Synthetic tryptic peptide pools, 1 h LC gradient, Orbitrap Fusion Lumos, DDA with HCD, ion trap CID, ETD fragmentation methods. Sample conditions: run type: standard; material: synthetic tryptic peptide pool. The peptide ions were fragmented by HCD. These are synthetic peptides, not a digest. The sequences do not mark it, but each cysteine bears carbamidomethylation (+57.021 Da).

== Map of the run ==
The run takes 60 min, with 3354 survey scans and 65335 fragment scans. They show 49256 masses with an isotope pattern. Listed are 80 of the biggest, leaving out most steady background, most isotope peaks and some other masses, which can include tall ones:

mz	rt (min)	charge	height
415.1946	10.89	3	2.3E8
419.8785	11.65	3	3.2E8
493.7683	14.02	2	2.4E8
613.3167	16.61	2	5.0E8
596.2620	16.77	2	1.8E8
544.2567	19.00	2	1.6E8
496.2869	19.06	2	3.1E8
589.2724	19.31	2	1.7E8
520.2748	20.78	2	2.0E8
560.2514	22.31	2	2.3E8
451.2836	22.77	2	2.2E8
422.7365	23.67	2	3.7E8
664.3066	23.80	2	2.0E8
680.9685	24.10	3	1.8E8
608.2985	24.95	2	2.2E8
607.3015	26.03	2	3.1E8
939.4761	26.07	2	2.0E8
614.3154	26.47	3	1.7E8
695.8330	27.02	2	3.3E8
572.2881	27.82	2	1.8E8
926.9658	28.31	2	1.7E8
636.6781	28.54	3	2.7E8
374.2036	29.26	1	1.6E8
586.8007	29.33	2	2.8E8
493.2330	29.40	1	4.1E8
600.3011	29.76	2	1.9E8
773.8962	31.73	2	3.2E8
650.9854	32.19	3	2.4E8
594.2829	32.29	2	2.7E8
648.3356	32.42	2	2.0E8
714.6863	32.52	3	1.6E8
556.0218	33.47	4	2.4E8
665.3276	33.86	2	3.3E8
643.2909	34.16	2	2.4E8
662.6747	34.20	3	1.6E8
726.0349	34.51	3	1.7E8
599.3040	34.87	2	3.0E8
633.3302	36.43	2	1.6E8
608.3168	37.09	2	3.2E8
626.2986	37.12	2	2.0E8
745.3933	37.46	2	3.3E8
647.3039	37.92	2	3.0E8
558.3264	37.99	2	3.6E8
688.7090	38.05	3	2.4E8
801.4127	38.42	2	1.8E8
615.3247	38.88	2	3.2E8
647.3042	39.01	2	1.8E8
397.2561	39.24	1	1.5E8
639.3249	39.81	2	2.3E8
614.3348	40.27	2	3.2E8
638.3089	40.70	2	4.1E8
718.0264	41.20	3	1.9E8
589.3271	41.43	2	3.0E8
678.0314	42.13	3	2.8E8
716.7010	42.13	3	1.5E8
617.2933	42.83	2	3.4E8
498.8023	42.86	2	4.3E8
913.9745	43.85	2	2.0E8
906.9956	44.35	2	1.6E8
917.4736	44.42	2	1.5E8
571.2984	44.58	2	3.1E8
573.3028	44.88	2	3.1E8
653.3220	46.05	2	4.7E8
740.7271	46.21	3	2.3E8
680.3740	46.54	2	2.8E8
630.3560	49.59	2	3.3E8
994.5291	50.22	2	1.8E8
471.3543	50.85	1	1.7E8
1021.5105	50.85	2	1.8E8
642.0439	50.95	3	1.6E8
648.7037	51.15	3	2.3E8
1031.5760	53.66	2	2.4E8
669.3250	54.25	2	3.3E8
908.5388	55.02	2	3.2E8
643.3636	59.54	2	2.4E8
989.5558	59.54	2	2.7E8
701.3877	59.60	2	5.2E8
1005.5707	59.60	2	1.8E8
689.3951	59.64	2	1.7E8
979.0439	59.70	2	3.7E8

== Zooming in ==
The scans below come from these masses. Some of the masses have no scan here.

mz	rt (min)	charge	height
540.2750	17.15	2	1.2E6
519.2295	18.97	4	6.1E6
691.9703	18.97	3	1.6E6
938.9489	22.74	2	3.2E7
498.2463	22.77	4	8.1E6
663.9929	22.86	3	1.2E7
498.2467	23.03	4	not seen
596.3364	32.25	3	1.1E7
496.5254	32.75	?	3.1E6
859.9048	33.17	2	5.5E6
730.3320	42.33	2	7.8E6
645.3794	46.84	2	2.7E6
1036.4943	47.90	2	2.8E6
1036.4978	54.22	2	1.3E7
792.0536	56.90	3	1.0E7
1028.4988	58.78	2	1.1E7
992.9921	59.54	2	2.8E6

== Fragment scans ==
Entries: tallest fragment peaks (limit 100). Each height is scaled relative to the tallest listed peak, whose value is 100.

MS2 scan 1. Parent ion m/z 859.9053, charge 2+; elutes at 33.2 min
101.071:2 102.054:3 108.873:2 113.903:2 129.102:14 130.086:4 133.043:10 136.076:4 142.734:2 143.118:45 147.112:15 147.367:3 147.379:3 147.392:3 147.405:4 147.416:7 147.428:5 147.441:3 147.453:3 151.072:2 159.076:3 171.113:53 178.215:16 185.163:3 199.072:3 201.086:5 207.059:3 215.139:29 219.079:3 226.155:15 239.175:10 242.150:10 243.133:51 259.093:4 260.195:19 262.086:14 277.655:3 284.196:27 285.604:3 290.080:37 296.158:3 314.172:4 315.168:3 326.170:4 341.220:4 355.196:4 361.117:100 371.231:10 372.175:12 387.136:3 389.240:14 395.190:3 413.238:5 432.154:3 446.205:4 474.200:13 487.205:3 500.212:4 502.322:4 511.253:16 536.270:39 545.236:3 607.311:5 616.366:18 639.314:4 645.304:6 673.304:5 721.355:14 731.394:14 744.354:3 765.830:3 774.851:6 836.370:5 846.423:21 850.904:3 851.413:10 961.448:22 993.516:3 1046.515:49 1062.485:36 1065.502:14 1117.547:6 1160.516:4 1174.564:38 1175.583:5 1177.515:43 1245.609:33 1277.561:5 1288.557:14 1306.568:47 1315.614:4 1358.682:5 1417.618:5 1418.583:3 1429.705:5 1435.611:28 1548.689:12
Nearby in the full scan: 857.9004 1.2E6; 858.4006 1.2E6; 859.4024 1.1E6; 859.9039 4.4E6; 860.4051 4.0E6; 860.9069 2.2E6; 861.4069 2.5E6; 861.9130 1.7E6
Fragment assignments:
* 536.27 = y4
* 607.31 = y5
* 721.36 = y6
* 836.37 = y7
* 1046.52 = y9
* 1117.55 = y10
* 1174.56 = y11
* 1245.61 = y12
* 1358.68 = y13
* 1429.71 = y14
* 290.08 = b2
* 361.12 = b3
* 474.20 = b4
* 545.24 = b5
* 673.30 = b7
* 133.04 = a1
* 262.09 = a2
* 446.21 = a4
* 645.30 = a7
* 850.90 = precursor-H2O++
* 242.15 = internal LAG
* 296.16 = internal EAL-H2O
* 314.17 = internal EAL
* 326.17 = internal PLD
* 355.20 = internal PKE
* 511.25 = internal PLDNA
* 102.05 = Imm-E
* 136.08 = Imm-Y
* 1175.58 = y11 iso1
Proposed sequence: CEALAGAPLDNAPKEY, confident, 99%

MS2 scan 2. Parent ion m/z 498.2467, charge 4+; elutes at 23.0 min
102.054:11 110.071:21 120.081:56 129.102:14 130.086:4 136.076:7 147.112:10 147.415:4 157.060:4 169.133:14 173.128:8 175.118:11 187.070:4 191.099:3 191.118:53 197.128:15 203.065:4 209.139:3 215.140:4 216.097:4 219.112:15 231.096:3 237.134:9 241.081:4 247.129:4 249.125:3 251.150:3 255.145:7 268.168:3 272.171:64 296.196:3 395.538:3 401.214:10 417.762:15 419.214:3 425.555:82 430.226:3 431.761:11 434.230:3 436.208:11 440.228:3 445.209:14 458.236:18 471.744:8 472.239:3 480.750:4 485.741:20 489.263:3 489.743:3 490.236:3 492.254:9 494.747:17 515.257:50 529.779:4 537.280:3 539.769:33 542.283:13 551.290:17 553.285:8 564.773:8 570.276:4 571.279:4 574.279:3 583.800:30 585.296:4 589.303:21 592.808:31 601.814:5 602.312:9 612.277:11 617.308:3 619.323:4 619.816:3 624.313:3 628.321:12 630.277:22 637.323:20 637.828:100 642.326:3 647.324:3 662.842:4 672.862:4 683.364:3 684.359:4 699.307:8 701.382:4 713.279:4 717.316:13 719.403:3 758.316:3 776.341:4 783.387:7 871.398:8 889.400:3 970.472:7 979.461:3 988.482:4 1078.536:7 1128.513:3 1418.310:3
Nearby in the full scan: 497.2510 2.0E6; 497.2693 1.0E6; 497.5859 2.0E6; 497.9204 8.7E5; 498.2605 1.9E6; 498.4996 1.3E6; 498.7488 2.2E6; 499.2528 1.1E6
Fragment assignments:
* 175.12 = y1
* 272.17 = y2
* 401.21 = y3
* 458.24 = y4
* 515.26 = y5
* 630.28 = y6
* 717.32 = y7
* 776.34 = b7
* 889.40 = b8
* 445.21 = b8++
* 988.48 = b9
* 494.75 = b9++
* 551.29 = b10++
* 601.81 = b11++
* 637.32 = b12++
* 255.15 = y2-NH3
* 440.23 = y4-H2O
* 249.13 = y5-H2O++
* 612.28 = y6-H2O
* 699.31 = y7-H2O
* 241.08 = b2-H2O
* 758.32 = b7-H2O
* 871.40 = b8-H2O
* 436.21 = b8-H2O++
* 970.47 = b9-H2O
* 485.74 = b9-H2O++
* 542.28 = b10-H2O++
* 592.81 = b11-H2O++
* 628.32 = b12-H2O++
* 102.05 = a1
* 231.10 = a2
* 110.07 = Imm-H
Proposed sequence: EEATAHHLVLTASDGGEPR, confident, 99%

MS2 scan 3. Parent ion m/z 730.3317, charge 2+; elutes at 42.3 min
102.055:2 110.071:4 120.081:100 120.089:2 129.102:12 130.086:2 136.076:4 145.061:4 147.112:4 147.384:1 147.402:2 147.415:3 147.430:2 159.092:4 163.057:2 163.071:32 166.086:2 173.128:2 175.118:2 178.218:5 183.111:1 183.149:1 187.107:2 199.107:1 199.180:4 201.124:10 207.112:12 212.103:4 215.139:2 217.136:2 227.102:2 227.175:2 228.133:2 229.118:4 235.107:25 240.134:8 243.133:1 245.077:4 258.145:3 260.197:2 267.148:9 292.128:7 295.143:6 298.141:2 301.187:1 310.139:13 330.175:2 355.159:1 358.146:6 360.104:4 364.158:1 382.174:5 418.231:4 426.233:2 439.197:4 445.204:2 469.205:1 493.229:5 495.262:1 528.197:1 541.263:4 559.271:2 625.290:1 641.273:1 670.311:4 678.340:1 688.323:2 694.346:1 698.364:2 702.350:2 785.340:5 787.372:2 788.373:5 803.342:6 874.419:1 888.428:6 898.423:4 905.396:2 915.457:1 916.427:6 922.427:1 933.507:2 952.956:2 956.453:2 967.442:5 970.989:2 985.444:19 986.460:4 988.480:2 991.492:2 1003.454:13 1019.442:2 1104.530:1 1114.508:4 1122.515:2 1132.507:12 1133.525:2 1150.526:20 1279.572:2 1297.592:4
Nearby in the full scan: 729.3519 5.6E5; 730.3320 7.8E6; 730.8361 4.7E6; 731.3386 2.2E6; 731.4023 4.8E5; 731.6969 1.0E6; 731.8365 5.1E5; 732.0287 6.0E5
Fragment assignments:
* 163.07 = y2
* 310.14 = y3
* 258.15 = b2
* 559.27 = b5
* 688.32 = b6
* 803.34 = b7
* 916.43 = b8
* 1003.45 = b9
* 1150.53 = b10
* 1297.59 = b11
* 145.06 = y2-H2O
* 292.13 = y3-H2O
* 439.20 = y4-H2O
* 240.13 = b2-H2O
* 426.23 = b4-H2O
* 541.26 = b5-H2O
* 670.31 = b6-H2O
* 785.34 = b7-H2O
* 898.42 = b8-H2O
* 985.44 = b9-H2O
* 493.23 = b9-H2O++
* 1132.51 = b10-H2O
* 1279.57 = b11-H2O
* 102.06 = a1
* 888.43 = a8
* 173.13 = internal LS-CO
* 183.11 = internal LS-H2O
* 187.11 = internal SV
* 201.12 = internal LS
* 207.11 = internal SF-CO
* 229.12 = internal DL
* 235.11 = internal SF
* 245.08 = internal DE
* 267.15 = internal FF-CO
* 295.14 = internal FF
* 360.10 = internal DED
* 382.17 = internal SFF
* 469.21 = internal SFFS
* 495.26 = internal LSFF
* 120.08 = Imm-F
* 986.46 = b9-H2O iso1
* 1133.53 = b10-H2O iso1
Proposed sequence: EKSVDEDLSFFSG, confident, 99%

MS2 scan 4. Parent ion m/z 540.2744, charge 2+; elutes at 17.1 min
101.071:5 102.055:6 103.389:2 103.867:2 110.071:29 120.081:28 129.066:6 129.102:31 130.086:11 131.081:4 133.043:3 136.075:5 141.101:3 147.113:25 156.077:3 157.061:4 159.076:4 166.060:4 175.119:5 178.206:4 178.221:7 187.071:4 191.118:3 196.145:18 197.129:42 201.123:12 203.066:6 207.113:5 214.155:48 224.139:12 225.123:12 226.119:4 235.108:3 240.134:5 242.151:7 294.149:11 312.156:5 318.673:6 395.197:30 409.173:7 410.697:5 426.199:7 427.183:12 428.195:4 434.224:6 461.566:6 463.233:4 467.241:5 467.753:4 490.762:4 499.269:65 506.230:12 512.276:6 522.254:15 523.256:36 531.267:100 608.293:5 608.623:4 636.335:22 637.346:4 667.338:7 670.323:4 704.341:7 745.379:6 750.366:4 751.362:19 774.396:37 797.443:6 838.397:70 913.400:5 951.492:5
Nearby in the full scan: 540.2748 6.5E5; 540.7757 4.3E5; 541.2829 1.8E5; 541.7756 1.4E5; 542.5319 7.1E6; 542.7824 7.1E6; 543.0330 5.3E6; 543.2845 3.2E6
Fragment assignments:
* 147.11 = y1
* 294.15 = y2
* 395.20 = y3
* 523.26 = y4
* 636.34 = y5
* 318.67 = y5++
* 751.36 = y6
* 838.40 = y7
* 951.49 = y8
* 242.15 = b2
* 129.10 = y1-H2O
* 130.09 = y1-NH3
* 506.23 = y4-NH3
* 774.40 = y7-CH4SO
* 410.70 = y7-H2O++
* 467.24 = y8-H2O++
* 224.14 = b2-H2O
* 225.12 = b2-NH3
* 312.16 = b3-NH3
* 426.20 = b4-H2O
* 427.18 = b4-NH3
* 667.34 = b6-H2O
* 101.07 = a1
* 214.16 = a2
* 531.27 = precursor-H2O++
* 201.12 = internal IS
* 203.07 = internal SD
* 637.35 = y5 iso1
Proposed sequence: QISDIQTM(ox)K, confident, 99%

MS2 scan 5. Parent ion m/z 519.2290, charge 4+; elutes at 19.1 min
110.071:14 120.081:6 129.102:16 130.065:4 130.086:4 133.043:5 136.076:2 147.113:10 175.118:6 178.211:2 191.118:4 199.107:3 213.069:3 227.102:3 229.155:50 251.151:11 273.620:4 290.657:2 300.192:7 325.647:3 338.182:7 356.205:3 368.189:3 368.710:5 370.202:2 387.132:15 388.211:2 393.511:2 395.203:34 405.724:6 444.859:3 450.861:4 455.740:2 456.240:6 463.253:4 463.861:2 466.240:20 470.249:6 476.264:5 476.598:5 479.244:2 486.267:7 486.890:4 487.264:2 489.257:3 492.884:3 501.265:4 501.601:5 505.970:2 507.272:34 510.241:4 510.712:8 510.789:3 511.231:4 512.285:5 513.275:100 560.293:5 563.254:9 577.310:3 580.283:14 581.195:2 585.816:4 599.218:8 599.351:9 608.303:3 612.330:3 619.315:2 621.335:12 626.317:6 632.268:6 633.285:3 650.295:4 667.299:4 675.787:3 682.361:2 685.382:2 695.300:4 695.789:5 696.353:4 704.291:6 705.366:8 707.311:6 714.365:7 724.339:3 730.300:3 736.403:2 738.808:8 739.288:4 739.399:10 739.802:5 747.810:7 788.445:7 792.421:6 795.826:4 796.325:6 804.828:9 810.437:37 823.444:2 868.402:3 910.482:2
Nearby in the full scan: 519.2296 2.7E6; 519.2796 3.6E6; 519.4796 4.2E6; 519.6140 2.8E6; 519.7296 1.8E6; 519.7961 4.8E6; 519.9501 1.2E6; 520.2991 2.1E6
Fragment assignments:
* 175.12 = y1
* 338.18 = y2
* 395.20 = y3
* 466.24 = y4
* 580.28 = y5
* 667.30 = y6
* 724.34 = y7
* 868.40 = y9
* 563.25 = y16+++
* 387.13 = b3
* 599.22 = b5
* 510.71 = b9++
* 632.27 = b11++
* 675.79 = b12++
* 450.86 = b12+++
* 704.29 = b13++
* 747.81 = b14++
* 804.83 = b15++
* 650.30 = y6-NH3
* 325.65 = y6-NH3++
* 707.31 = y7-NH3
* 581.20 = b5-H2O
* 695.30 = b13-H2O++
* 695.79 = b13-NH3++
* 738.81 = b14-H2O++
* 739.29 = b14-NH3++
* 795.83 = b15-H2O++
* 796.33 = b15-NH3++
* 133.04 = a1
* 110.07 = Imm-H
* 136.08 = Imm-Y
* 739.80 = b14-NH3++ iso1
Proposed sequence: CPEPDARHGWGSGSNAGYR, confident, 99%

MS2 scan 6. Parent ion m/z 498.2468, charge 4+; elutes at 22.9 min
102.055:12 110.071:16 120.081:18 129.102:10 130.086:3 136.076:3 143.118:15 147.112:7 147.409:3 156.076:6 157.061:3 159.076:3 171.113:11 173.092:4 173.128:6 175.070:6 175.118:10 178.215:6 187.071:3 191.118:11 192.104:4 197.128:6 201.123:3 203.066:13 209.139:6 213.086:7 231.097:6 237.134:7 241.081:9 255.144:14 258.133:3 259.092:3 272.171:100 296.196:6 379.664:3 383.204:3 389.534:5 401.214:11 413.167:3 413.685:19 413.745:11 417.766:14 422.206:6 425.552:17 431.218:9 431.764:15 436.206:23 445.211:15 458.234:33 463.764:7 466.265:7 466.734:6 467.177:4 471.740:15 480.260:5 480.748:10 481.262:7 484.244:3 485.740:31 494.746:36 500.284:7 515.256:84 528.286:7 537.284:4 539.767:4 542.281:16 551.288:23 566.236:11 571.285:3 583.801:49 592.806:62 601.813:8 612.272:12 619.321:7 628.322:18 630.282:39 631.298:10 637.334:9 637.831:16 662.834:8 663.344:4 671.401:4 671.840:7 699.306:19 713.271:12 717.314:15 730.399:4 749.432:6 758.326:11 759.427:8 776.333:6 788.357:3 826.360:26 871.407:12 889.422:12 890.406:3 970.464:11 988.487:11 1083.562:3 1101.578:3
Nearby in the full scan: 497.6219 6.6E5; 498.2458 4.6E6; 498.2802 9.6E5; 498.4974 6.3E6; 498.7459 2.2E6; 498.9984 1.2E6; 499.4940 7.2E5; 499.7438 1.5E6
Same precursor as scan 2 and at about the same time. Recurring here: that scan's b12++, y1, y2, y3, y4, y5, y6 and y7.
Fragment assignments:
* 175.12 = y1
* 272.17 = y2
* 401.21 = y3
* 458.23 = y4
* 515.26 = y5
* 258.13 = y5++
* 630.28 = y6
* 717.31 = y7
* 788.36 = y8
* 259.09 = b2
* 776.33 = b7
* 889.42 = b8
* 445.21 = b8++
* 988.49 = b9
* 494.75 = b9++
* 1101.58 = b10
* 551.29 = b10++
* 601.81 = b11++
* 637.33 = b12++
* 255.14 = y2-NH3
* 383.20 = y3-H2O
* 192.10 = y3-H2O++
* 612.27 = y6-H2O
* 699.31 = y7-H2O
* 241.08 = b2-H2O
* 413.17 = b4-H2O
* 758.33 = b7-H2O
* 379.66 = b7-H2O++
* 871.41 = b8-H2O
* 436.21 = b8-H2O++
* 970.46 = b9-H2O
* 485.74 = b9-H2O++
* 1083.56 = b10-H2O
* 542.28 = b10-H2O++
* 592.81 = b11-H2O++
* 628.32 = b12-H2O++
* 671.84 = b13-H2O++
* 102.06 = a1
* 231.10 = a2
* 159.08 = internal AS
* 173.09 = internal AT
* 175.07 = internal SD-CO
* 187.07 = internal GE
* 203.07 = internal SD
* 110.07 = Imm-H
Proposed sequence: EEATAHHLVLTASDGGEPR, confident, 99%

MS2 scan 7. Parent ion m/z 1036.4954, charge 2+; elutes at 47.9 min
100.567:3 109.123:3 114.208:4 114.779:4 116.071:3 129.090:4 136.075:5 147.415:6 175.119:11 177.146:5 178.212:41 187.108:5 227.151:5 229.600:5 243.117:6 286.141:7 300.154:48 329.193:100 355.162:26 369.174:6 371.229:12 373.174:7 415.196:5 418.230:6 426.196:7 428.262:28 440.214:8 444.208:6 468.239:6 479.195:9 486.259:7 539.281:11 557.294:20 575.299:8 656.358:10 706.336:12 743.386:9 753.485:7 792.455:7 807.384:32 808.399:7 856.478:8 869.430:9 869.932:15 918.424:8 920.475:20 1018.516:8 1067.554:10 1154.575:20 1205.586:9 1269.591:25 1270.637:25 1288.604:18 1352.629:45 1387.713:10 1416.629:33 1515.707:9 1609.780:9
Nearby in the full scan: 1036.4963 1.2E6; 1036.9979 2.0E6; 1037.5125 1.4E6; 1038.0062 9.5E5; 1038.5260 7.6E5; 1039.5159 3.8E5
Fragment assignments:
* 175.12 = y1
* 329.19 = y3
* 428.26 = y4
* 575.30 = y5
* 706.34 = y6
* 807.38 = y7
* 920.48 = y8
* 1067.55 = y9
* 1154.58 = y10
* 1269.59 = y11
* 1416.63 = y12
* 1515.71 = y13
* 300.15 = b3
* 486.26 = b5
* 557.29 = b6
* 656.36 = b7
* 918.42 = b9
* 743.39 = y7-CH4SO
* 856.48 = y8-CH4SO
* 1205.59 = y11-CH4SO
* 1352.63 = y12-CH4SO
* 1609.78 = y15-CH4SO
* 468.24 = b5-H2O
* 539.28 = b6-H2O
* 187.11 = internal VS
* 286.14 = internal ADV
* 373.17 = internal ADVS
* 479.20 = internal TMM(ox)V
* 808.40 = y7 iso1
Proposed sequence: LADVSAVM(ox)DSFLTMM(ox)VPGR, probable, 90%; alternatively LADVSAVM(ox)DSFLTM(ox)MVPGR, unlikely, 5%

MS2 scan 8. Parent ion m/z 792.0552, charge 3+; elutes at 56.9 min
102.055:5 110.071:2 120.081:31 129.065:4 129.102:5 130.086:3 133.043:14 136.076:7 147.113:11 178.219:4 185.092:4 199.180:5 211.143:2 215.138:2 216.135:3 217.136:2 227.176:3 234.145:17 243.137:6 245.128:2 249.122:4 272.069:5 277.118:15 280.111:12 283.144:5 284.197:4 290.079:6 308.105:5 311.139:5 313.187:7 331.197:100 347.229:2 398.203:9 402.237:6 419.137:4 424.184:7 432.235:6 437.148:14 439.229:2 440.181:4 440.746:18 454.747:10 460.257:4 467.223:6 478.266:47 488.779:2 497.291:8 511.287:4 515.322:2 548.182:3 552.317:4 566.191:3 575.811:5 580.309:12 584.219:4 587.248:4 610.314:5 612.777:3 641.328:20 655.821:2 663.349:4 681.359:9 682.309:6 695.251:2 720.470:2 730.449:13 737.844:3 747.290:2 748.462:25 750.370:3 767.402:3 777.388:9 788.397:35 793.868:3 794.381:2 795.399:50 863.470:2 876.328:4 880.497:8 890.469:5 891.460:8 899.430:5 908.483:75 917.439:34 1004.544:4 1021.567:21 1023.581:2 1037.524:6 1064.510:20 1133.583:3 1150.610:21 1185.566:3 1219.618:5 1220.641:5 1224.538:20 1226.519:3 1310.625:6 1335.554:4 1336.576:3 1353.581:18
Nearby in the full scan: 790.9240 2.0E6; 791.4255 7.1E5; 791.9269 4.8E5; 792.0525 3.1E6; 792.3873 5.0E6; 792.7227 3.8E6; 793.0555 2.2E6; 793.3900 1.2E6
Fragment assignments:
* 147.11 = y1
* 234.15 = y2
* 331.20 = y3
* 478.27 = y4
* 641.33 = y5
* 788.40 = y6
* 917.44 = y7
* 1064.51 = y8
* 1224.54 = y9
* 612.78 = y9++
* 1353.58 = y10
* 467.22 = b4
* 580.31 = b5
* 681.36 = b6
* 795.40 = b7
* 398.20 = b7++
* 908.48 = b8
* 454.75 = b8++
* 1021.57 = b9
* 511.29 = b9++
* 1150.61 = b10
* 575.81 = b10++
* 655.82 = b11++
* 129.10 = y1-H2O
* 130.09 = y1-NH3
* 216.14 = y2-H2O
* 313.19 = y3-H2O
* 460.26 = y4-H2O
* 899.43 = y7-H2O
* 663.35 = b6-H2O
* 777.39 = b7-H2O
* 890.47 = b8-H2O
* 891.46 = b8-NH3
* 1004.54 = b9-NH3
* 1133.58 = b10-NH3
* 439.23 = a4
* 552.32 = a5
* 767.40 = a7
* 880.50 = a8
* 185.09 = internal PS
* 199.18 = internal LL-CO
* 215.14 = internal LT
* 217.14 = internal FP-CO
* 227.18 = internal LL
* 243.14 = internal LE
* 245.13 = internal FP
* 249.12 = internal FE-CO
* 272.07 = internal EC-H2O
* 277.12 = internal FE
* 280.11 = internal CF-CO
* 283.14 = internal FY-CO
* 290.08 = internal EC
* 308.11 = internal CF
* 311.14 = internal FY
* 419.14 = internal ECF-H2O
* 424.18 = internal FEF
* 437.15 = internal ECF
* 440.18 = internal EFY
* 566.19 = internal ECFE
* 584.22 = internal CFEF
* 587.25 = internal FEFY
* 102.06 = Imm-E
* 110.07 = Imm-H
* 120.08 = Imm-F
* 133.04 = Imm-C(cam)
* 136.08 = Imm-Y
Proposed sequence: ISEHLTNLLECFEFYFPSK, confident, 99%

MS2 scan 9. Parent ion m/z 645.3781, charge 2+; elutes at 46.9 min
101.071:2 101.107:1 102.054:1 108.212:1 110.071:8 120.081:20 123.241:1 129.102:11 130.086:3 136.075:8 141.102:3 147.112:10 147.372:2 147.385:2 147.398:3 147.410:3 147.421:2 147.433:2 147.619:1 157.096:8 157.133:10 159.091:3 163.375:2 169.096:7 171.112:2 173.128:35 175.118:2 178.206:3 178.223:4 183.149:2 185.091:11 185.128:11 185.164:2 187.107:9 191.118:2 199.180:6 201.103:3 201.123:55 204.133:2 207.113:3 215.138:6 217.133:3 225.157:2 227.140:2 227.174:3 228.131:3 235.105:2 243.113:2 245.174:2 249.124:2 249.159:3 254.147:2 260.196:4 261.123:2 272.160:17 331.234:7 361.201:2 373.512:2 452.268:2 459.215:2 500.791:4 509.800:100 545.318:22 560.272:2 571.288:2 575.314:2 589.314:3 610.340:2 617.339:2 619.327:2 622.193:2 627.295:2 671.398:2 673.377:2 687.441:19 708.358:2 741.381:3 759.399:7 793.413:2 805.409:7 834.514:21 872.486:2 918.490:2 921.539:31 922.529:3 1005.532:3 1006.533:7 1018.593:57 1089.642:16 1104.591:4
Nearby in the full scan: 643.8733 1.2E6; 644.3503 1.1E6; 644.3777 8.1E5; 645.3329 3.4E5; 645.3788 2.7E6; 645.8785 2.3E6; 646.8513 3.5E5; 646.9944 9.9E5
Fragment assignments:
* 147.11 = y1
* 260.20 = y2
* 331.23 = y3
* 687.44 = y7
* 834.51 = y8
* 921.54 = y9
* 1018.59 = y10
* 509.80 = y10++
* 545.32 = y11++
* 201.12 = b2
* 272.16 = b3
* 129.10 = y1-H2O
* 130.09 = y1-NH3
* 452.27 = y9-H2O++
* 500.79 = y10-H2O++
* 254.15 = b3-H2O
* 173.13 = a2
* 141.10 = internal AP-CO
* 157.10 = internal PS-CO
* 157.13 = internal LA-CO
* 169.10 = internal AP
* 171.11 = internal VA
* 185.09 = internal PS
* 185.13 = internal LA
* 207.11 = internal SF-CO
* 235.11 = internal SF
* 101.11 = Imm-K
* 120.08 = Imm-F
* 922.53 = y9 iso1
Proposed sequence: SLAPSFGSLVALK, confident, 99%

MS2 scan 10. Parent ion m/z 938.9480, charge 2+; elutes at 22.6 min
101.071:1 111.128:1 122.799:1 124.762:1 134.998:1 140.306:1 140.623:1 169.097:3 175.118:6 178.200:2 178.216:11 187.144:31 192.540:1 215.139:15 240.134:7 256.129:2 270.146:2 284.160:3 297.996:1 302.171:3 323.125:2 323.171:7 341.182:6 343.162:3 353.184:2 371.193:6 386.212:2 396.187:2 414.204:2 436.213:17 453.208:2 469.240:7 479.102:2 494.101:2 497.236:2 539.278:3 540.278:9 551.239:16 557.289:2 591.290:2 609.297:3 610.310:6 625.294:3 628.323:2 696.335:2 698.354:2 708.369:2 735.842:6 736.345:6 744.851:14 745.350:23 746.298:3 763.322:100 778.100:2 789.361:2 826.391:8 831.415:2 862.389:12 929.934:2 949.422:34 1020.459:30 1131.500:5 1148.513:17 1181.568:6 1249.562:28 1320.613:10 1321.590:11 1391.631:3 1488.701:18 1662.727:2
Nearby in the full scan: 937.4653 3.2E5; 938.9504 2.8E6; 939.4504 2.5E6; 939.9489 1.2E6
Fragment assignments:
* 175.12 = y1
* 436.21 = y4
* 551.24 = y5
* 763.32 = y7
* 862.39 = y8
* 949.42 = y9
* 1020.46 = y10
* 1148.51 = y11
* 1249.56 = y12
* 625.29 = y12++
* 1320.61 = y13
* 1391.63 = y14
* 696.34 = y14++
* 1488.70 = y15
* 744.85 = y15++
* 1662.73 = y17
* 215.14 = b2
* 302.17 = b3
* 557.29 = b6
* 628.32 = b7
* 746.30 = y7-NH3
* 1131.50 = y11-NH3
* 735.84 = y15-H2O++
* 736.35 = y15-NH3++
* 284.16 = b3-H2O
* 371.19 = b4-H2O
* 539.28 = b6-H2O
* 610.31 = b7-H2O
* 187.14 = a2
* 929.93 = precursor-H2O++
* 169.10 = internal PA
* 240.13 = internal PAA
* 256.13 = internal SPA
* 341.18 = internal PAAT
* 343.16 = internal SSPA
* 469.24 = internal PAATQ
* 540.28 = internal PAATQA
* 101.07 = Imm-Q
* 745.35 = y15++ iso1
Proposed sequence: TISSPAATQASVPDDSSSR, confident, 99%

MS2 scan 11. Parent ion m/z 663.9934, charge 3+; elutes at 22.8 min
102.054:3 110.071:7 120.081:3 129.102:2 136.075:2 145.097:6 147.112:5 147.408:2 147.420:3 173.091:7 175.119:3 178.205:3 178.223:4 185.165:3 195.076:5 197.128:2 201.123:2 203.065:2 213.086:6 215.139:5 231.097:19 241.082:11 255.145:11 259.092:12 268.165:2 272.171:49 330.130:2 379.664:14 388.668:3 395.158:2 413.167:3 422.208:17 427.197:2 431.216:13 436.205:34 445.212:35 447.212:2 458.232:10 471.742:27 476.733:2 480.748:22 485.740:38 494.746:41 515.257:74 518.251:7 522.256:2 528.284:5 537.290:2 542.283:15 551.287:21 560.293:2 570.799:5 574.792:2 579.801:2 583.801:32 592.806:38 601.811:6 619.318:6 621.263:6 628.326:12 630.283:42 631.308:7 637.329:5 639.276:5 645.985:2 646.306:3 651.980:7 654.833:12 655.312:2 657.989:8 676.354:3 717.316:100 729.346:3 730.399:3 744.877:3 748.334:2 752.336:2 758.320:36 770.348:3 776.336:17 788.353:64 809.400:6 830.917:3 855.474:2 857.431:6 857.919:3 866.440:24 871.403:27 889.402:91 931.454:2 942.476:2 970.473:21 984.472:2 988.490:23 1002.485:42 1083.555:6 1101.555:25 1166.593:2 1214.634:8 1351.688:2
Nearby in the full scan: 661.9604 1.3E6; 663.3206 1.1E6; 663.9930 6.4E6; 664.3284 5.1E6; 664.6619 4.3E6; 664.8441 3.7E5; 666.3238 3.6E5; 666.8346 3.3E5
Same neutral mass as scan 6, in a different charge state and at about the same time. Shared peaks include that scan's b12++, y1, y2, y4, y5, y6, y7 and y8.
Fragment assignments:
* 175.12 = y1
* 272.17 = y2
* 458.23 = y4
* 515.26 = y5
* 630.28 = y6
* 717.32 = y7
* 788.35 = y8
* 1002.49 = y10
* 1214.63 = y12
* 1351.69 = y13
* 676.35 = y13++
* 744.88 = y14++
* 830.92 = y16++
* 866.44 = y17++
* 259.09 = b2
* 330.13 = b3
* 639.28 = b6
* 776.34 = b7
* 388.67 = b7++
* 445.21 = b8++
* 988.49 = b9
* 494.75 = b9++
* 1101.56 = b10
* 551.29 = b10++
* 601.81 = b11++
* 637.33 = b12++
* 255.15 = y2-NH3
* 770.35 = y8-H2O
* 984.47 = y10-H2O
* 857.43 = y17-H2O++
* 857.92 = y17-NH3++
* 241.08 = b2-H2O
* 413.17 = b4-H2O
* 621.26 = b6-H2O
* 758.32 = b7-H2O
* 379.66 = b7-H2O++
* 871.40 = b8-H2O
* 436.21 = b8-H2O++
* 970.47 = b9-H2O
* 485.74 = b9-H2O++
* 1083.56 = b10-H2O
* 542.28 = b10-H2O++
* 592.81 = b11-H2O++
* 628.33 = b12-H2O++
* 729.35 = b14-H2O++
* 102.05 = a1
* 231.10 = a2
* 748.33 = a7
* 657.99 = precursor-H2O+++
* 145.10 = internal AT-CO
* 173.09 = internal AT
* 197.13 = internal LT-H2O
* 203.07 = internal SD
* 215.14 = internal LT
* 447.21 = internal TAHH
* 110.07 = Imm-H
Proposed sequence: EEATAHHLVLTASDGGEPR, confident, 99%

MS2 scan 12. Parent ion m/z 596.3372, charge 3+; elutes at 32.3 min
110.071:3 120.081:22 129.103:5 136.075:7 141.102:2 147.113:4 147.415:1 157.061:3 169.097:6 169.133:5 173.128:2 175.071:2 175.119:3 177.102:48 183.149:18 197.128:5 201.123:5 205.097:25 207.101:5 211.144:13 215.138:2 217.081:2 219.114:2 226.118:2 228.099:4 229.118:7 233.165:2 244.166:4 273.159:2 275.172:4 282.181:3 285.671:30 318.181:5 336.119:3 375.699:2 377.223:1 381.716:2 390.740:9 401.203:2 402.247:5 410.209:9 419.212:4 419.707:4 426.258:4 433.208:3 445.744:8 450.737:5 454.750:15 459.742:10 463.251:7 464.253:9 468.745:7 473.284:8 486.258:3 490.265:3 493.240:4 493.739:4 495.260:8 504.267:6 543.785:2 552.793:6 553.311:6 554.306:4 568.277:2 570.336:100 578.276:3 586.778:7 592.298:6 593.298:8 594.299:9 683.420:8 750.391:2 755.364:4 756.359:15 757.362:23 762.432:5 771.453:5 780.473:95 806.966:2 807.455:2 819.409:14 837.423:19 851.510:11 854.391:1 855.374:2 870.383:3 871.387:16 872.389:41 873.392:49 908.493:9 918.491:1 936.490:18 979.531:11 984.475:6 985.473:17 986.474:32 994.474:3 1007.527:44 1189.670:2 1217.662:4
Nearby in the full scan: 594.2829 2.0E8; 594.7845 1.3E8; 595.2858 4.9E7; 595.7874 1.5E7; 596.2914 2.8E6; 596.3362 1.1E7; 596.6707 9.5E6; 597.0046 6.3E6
Fragment assignments:
* 175.12 = y1
* 402.25 = y4
* 473.28 = y5
* 570.34 = y6
* 285.67 = y6++
* 683.42 = y7
* 780.47 = y8
* 390.74 = y8++
* 851.51 = y9
* 426.26 = y9++
* 771.45 = y16++
* 175.07 = b2
* 750.39 = b8
* 375.70 = b8++
* 837.42 = b9
* 419.21 = b9++
* 936.49 = b10
* 468.75 = b10++
* 1007.53 = b11
* 504.27 = b11++
* 552.79 = b12++
* 1217.66 = b13
* 553.31 = y6-NH3
* 157.06 = b2-H2O
* 228.10 = b3-H2O
* 819.41 = b9-H2O
* 410.21 = b9-H2O++
* 459.74 = b10-H2O++
* 495.26 = b11-H2O++
* 543.79 = b12-H2O++
* 908.49 = a10
* 979.53 = a11
* 1189.67 = a13
* 141.10 = internal AP-CO
* 169.10 = internal AP
* 183.15 = internal PL-CO
* 211.14 = internal PL
* 226.12 = internal PAG
* 282.18 = internal APL
* 419.71 = b9++ iso1
* 554.31 = y6-NH3 iso1
Proposed sequence: SSAPRGPPSVAPLPAGIGR, confident, 99%

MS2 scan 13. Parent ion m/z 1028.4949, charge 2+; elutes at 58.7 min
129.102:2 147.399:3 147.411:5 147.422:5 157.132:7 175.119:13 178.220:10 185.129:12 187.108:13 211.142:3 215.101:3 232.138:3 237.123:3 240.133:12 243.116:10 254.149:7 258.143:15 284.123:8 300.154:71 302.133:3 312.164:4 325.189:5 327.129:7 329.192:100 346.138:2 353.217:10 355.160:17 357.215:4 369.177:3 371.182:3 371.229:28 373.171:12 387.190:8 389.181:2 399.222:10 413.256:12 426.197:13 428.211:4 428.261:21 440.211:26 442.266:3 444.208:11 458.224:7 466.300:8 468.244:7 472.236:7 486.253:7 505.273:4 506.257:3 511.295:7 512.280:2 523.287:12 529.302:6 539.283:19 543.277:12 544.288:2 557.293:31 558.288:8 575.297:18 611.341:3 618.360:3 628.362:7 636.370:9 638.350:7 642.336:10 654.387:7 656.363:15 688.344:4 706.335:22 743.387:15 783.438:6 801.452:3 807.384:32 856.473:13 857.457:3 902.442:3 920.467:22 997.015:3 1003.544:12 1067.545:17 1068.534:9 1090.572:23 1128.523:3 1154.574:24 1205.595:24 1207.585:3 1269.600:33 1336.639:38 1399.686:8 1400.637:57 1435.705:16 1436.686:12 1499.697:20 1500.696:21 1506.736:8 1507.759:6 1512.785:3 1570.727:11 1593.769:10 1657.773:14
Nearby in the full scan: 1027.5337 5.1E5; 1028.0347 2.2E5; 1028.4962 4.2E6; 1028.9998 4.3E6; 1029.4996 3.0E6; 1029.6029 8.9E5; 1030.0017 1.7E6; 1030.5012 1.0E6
Relative to scan 7, this peptide measures about 16.00 Da lighter. The peaks in common include scan 7's y4, y5, y6, y7, y8, y9, y10 and y11. Shifted by that mass: that scan's b9 to 902.44, y12 to 1400.64, y13 to 1499.70.
Fragment assignments:
* 175.12 = y1
* 232.14 = y2
* 329.19 = y3
* 428.26 = y4
* 575.30 = y5
* 706.34 = y6
* 807.38 = y7
* 920.47 = y8
* 1067.55 = y9
* 1154.57 = y10
* 1269.60 = y11
* 1400.64 = y12
* 1499.70 = y13
* 1570.73 = y14
* 1657.77 = y15
* 185.13 = b2
* 300.15 = b3
* 399.22 = b4
* 486.25 = b5
* 557.29 = b6
* 656.36 = b7
* 902.44 = b9
* 312.16 = y3-NH3
* 511.30 = y5-CH4SO
* 642.34 = y6-CH4SO
* 743.39 = y7-CH4SO
* 856.47 = y8-CH4SO
* 1003.54 = y9-CH4SO
* 1090.57 = y10-CH4SO
* 1205.60 = y11-CH4SO
* 1336.64 = y12-CH4SO
* 1435.71 = y13-CH4SO
* 1506.74 = y14-CH4SO
* 1593.77 = y15-CH4SO
* 468.24 = b5-H2O
* 539.28 = b6-H2O
* 638.35 = b7-H2O
* 157.13 = a2
* 371.23 = a4
* 529.30 = a6
* 628.36 = a7
* 187.11 = internal VS
* 215.10 = internal DV
* 240.13 = internal VSA-H2O
* 254.15 = internal VPG
* 258.14 = internal VSA
* 284.12 = internal DVS-H2O
* 302.13 = internal DVS
* 346.14 = internal VMD
* 357.22 = internal VSAV
* 373.17 = internal ADVS
* 389.18 = internal SAVM
* 558.29 = b6 iso1
* 1068.53 = y9 iso1
* 1436.69 = y13-CH4SO iso1
* 1500.70 = y13 iso1
* 1507.76 = y14-CH4SO iso1
Proposed sequence: LADVSAVMDSFLTMM(ox)VPGR, probable, 85%

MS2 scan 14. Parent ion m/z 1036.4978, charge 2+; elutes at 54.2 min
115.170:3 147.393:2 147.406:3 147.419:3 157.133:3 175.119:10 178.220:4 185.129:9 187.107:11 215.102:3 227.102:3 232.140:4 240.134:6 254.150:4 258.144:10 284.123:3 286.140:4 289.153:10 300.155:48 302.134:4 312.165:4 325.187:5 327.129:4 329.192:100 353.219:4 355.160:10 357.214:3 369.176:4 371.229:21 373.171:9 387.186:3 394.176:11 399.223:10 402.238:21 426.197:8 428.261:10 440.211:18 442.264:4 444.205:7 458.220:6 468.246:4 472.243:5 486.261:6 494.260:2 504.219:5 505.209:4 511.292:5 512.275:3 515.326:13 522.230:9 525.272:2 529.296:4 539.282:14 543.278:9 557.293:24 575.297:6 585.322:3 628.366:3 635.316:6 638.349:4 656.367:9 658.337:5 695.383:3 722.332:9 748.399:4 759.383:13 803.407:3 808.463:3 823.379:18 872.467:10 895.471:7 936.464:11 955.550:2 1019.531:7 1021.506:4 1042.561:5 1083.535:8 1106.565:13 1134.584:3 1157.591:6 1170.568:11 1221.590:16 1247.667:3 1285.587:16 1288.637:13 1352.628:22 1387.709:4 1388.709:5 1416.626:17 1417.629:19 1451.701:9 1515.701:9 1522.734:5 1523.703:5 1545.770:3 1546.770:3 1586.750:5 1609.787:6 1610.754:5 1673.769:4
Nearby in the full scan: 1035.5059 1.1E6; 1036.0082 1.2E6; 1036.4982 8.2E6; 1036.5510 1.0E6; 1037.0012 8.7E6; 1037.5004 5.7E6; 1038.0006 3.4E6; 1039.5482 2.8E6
The same precursor as scan 7, but 6 min later. A modification may sit on another residue here, which would move the fragments between the two sites. Recurring here: that scan's b6, b7, y1, y3, y4, y5, y12 and y13.
Fragment assignments:
* 175.12 = y1
* 232.14 = y2
* 329.19 = y3
* 428.26 = y4
* 575.30 = y5
* 722.33 = y6
* 823.38 = y7
* 936.46 = y8
* 1083.54 = y9
* 1170.57 = y10
* 1285.59 = y11
* 1416.63 = y12
* 1515.70 = y13
* 1586.75 = y14
* 1673.77 = y15
* 185.13 = b2
* 300.16 = b3
* 399.22 = b4
* 486.26 = b5
* 557.29 = b6
* 656.37 = b7
* 312.17 = y3-NH3
* 511.29 = y5-CH4SO
* 658.34 = y6-CH4SO
* 759.38 = y7-CH4SO
* 872.47 = y8-CH4SO
* 1019.53 = y9-CH4SO
* 1106.57 = y10-CH4SO
* 1221.59 = y11-CH4SO
* 1352.63 = y12-CH4SO
* 1451.70 = y13-CH4SO
* 1522.73 = y14-CH4SO
* 1609.79 = y15-CH4SO
* 468.25 = b5-H2O
* 539.28 = b6-H2O
* 638.35 = b7-H2O
* 157.13 = a2
* 371.23 = a4
* 529.30 = a6
* 628.37 = a7
* 187.11 = internal VS
* 215.10 = internal DV
* 240.13 = internal VSA-H2O
* 254.15 = internal VPG
* 258.14 = internal VSA
* 284.12 = internal DVS-H2O
* 286.14 = internal ADV
* 302.13 = internal DVS
* 357.21 = internal VSAV
* 373.17 = internal ADVS
* 1417.63 = y12 iso1
Proposed sequence: LADVSAVMDSFLTM(ox)M(ox)VPGR, confident, 99%

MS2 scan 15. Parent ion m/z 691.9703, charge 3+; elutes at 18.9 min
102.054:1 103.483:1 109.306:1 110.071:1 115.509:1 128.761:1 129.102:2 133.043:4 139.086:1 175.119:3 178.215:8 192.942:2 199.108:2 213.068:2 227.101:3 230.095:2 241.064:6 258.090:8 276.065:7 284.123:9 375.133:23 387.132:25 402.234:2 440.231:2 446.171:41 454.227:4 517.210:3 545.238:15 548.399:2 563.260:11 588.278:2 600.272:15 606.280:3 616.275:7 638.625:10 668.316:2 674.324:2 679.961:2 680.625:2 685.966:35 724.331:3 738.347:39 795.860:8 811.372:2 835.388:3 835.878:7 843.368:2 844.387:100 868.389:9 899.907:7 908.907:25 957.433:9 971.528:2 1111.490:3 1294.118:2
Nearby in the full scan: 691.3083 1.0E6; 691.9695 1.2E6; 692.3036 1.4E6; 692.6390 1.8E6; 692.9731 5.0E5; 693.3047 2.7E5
The same neutral mass as scan 5, in a different charge state and at about the same time. Recurring here: scan 5's b3, y1, y7 and y9.
Fragment assignments:
* 175.12 = y1
* 724.33 = y7
* 811.37 = y8
* 868.39 = y9
* 1111.49 = y11
* 738.35 = y14++
* 795.86 = y15++
* 844.39 = y16++
* 908.91 = y17++
* 606.28 = y17+++
* 957.43 = y18++
* 638.63 = y18+++
* 258.09 = b2
* 387.13 = b3
* 563.26 = y5-NH3
* 835.39 = y16-H2O++
* 835.88 = y16-NH3++
* 899.91 = y17-H2O++
* 133.04 = a1
* 230.10 = a2
* 685.97 = precursor-H2O+++
* 199.11 = internal PE-CO
* 227.10 = internal PE
* 284.12 = internal PDA
* 440.23 = internal PDAR
* 102.05 = Imm-E
* 110.07 = Imm-H
Proposed sequence: CPEPDARHGWGSGSNAGYR, confident, 99%

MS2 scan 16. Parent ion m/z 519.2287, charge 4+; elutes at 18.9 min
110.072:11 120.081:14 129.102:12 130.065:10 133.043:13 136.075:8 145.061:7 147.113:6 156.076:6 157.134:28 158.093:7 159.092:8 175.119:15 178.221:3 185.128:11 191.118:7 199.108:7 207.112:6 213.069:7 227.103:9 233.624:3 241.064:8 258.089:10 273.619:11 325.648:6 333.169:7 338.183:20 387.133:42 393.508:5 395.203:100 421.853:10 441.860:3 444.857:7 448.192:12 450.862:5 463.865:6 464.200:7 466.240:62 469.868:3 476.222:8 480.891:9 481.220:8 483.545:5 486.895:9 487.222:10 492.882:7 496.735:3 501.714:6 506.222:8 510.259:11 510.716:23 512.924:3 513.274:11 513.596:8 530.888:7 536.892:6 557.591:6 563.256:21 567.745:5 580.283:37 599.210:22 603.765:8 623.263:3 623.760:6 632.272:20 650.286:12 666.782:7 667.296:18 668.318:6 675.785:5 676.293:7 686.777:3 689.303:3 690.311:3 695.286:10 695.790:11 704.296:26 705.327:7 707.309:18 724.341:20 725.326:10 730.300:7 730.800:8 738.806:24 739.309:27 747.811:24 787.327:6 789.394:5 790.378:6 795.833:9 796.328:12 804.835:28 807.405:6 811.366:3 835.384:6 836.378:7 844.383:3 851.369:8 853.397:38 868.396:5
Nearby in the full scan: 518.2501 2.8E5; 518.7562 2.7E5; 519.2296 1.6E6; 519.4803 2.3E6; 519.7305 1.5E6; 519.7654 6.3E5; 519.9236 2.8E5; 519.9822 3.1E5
Same precursor as scan 5 and at about the same time. Shared peaks include that scan's y1, y2, y3, y4, y5, y7, y9 and y16+++.
Fragment assignments:
* 175.12 = y1
* 338.18 = y2
* 395.20 = y3
* 466.24 = y4
* 233.62 = y4++
* 580.28 = y5
* 724.34 = y7
* 811.37 = y8
* 868.40 = y9
* 844.38 = y16++
* 563.26 = y16+++
* 258.09 = b2
* 387.13 = b3
* 599.21 = b5
* 510.72 = b9++
* 603.77 = b10++
* 632.27 = b11++
* 421.85 = b11+++
* 675.79 = b12++
* 450.86 = b12+++
* 704.30 = b13++
* 469.87 = b13+++
* 747.81 = b14++
* 804.84 = b15++
* 536.89 = b15+++
* 158.09 = y1-NH3
* 650.29 = y6-NH3
* 325.65 = y6-NH3++
* 707.31 = y7-NH3
* 851.37 = y9-NH3
* 835.38 = y16-H2O++
* 501.71 = b9-H2O++
* 623.26 = b11-H2O++
* 623.76 = b11-NH3++
* 666.78 = b12-H2O++
* 695.29 = b13-H2O++
* 695.79 = b13-NH3++
* 738.81 = b14-H2O++
* 739.31 = b14-NH3++
* 796.33 = b15-NH3++
* 133.04 = a1
* 145.06 = internal GS
* 199.11 = internal PE-CO
* 227.10 = internal PE
* 110.07 = Imm-H
* 136.08 = Imm-Y
* 159.09 = Imm-W
* 676.29 = b12++ iso1
Proposed sequence: CPEPDARHGWGSGSNAGYR, confident, 99%

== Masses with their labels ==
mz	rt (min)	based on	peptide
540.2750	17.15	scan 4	QISDIQTM(ox)K
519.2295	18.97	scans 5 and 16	CPEPDARHGWGSGSNAGYR
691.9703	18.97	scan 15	CPEPDARHGWGSGSNAGYR
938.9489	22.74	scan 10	TISSPAATQASVPDDSSSR
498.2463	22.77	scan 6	EEATAHHLVLTASDGGEPR
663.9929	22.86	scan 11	EEATAHHLVLTASDGGEPR
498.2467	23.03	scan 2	EEATAHHLVLTASDGGEPR
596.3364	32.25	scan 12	SSAPRGPPSVAPLPAGIGR
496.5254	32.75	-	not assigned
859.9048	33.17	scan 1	CEALAGAPLDNAPKEY
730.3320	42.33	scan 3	EKSVDEDLSFFSG
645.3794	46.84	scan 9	SLAPSFGSLVALK
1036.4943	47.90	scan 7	LADVSAVM(ox)DSFLTMM(ox)VPGR (site uncertain)
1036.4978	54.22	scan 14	LADVSAVMDSFLTM(ox)M(ox)VPGR
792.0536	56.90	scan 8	ISEHLTNLLECFEFYFPSK
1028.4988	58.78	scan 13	LADVSAVMDSFLTMM(ox)VPGR
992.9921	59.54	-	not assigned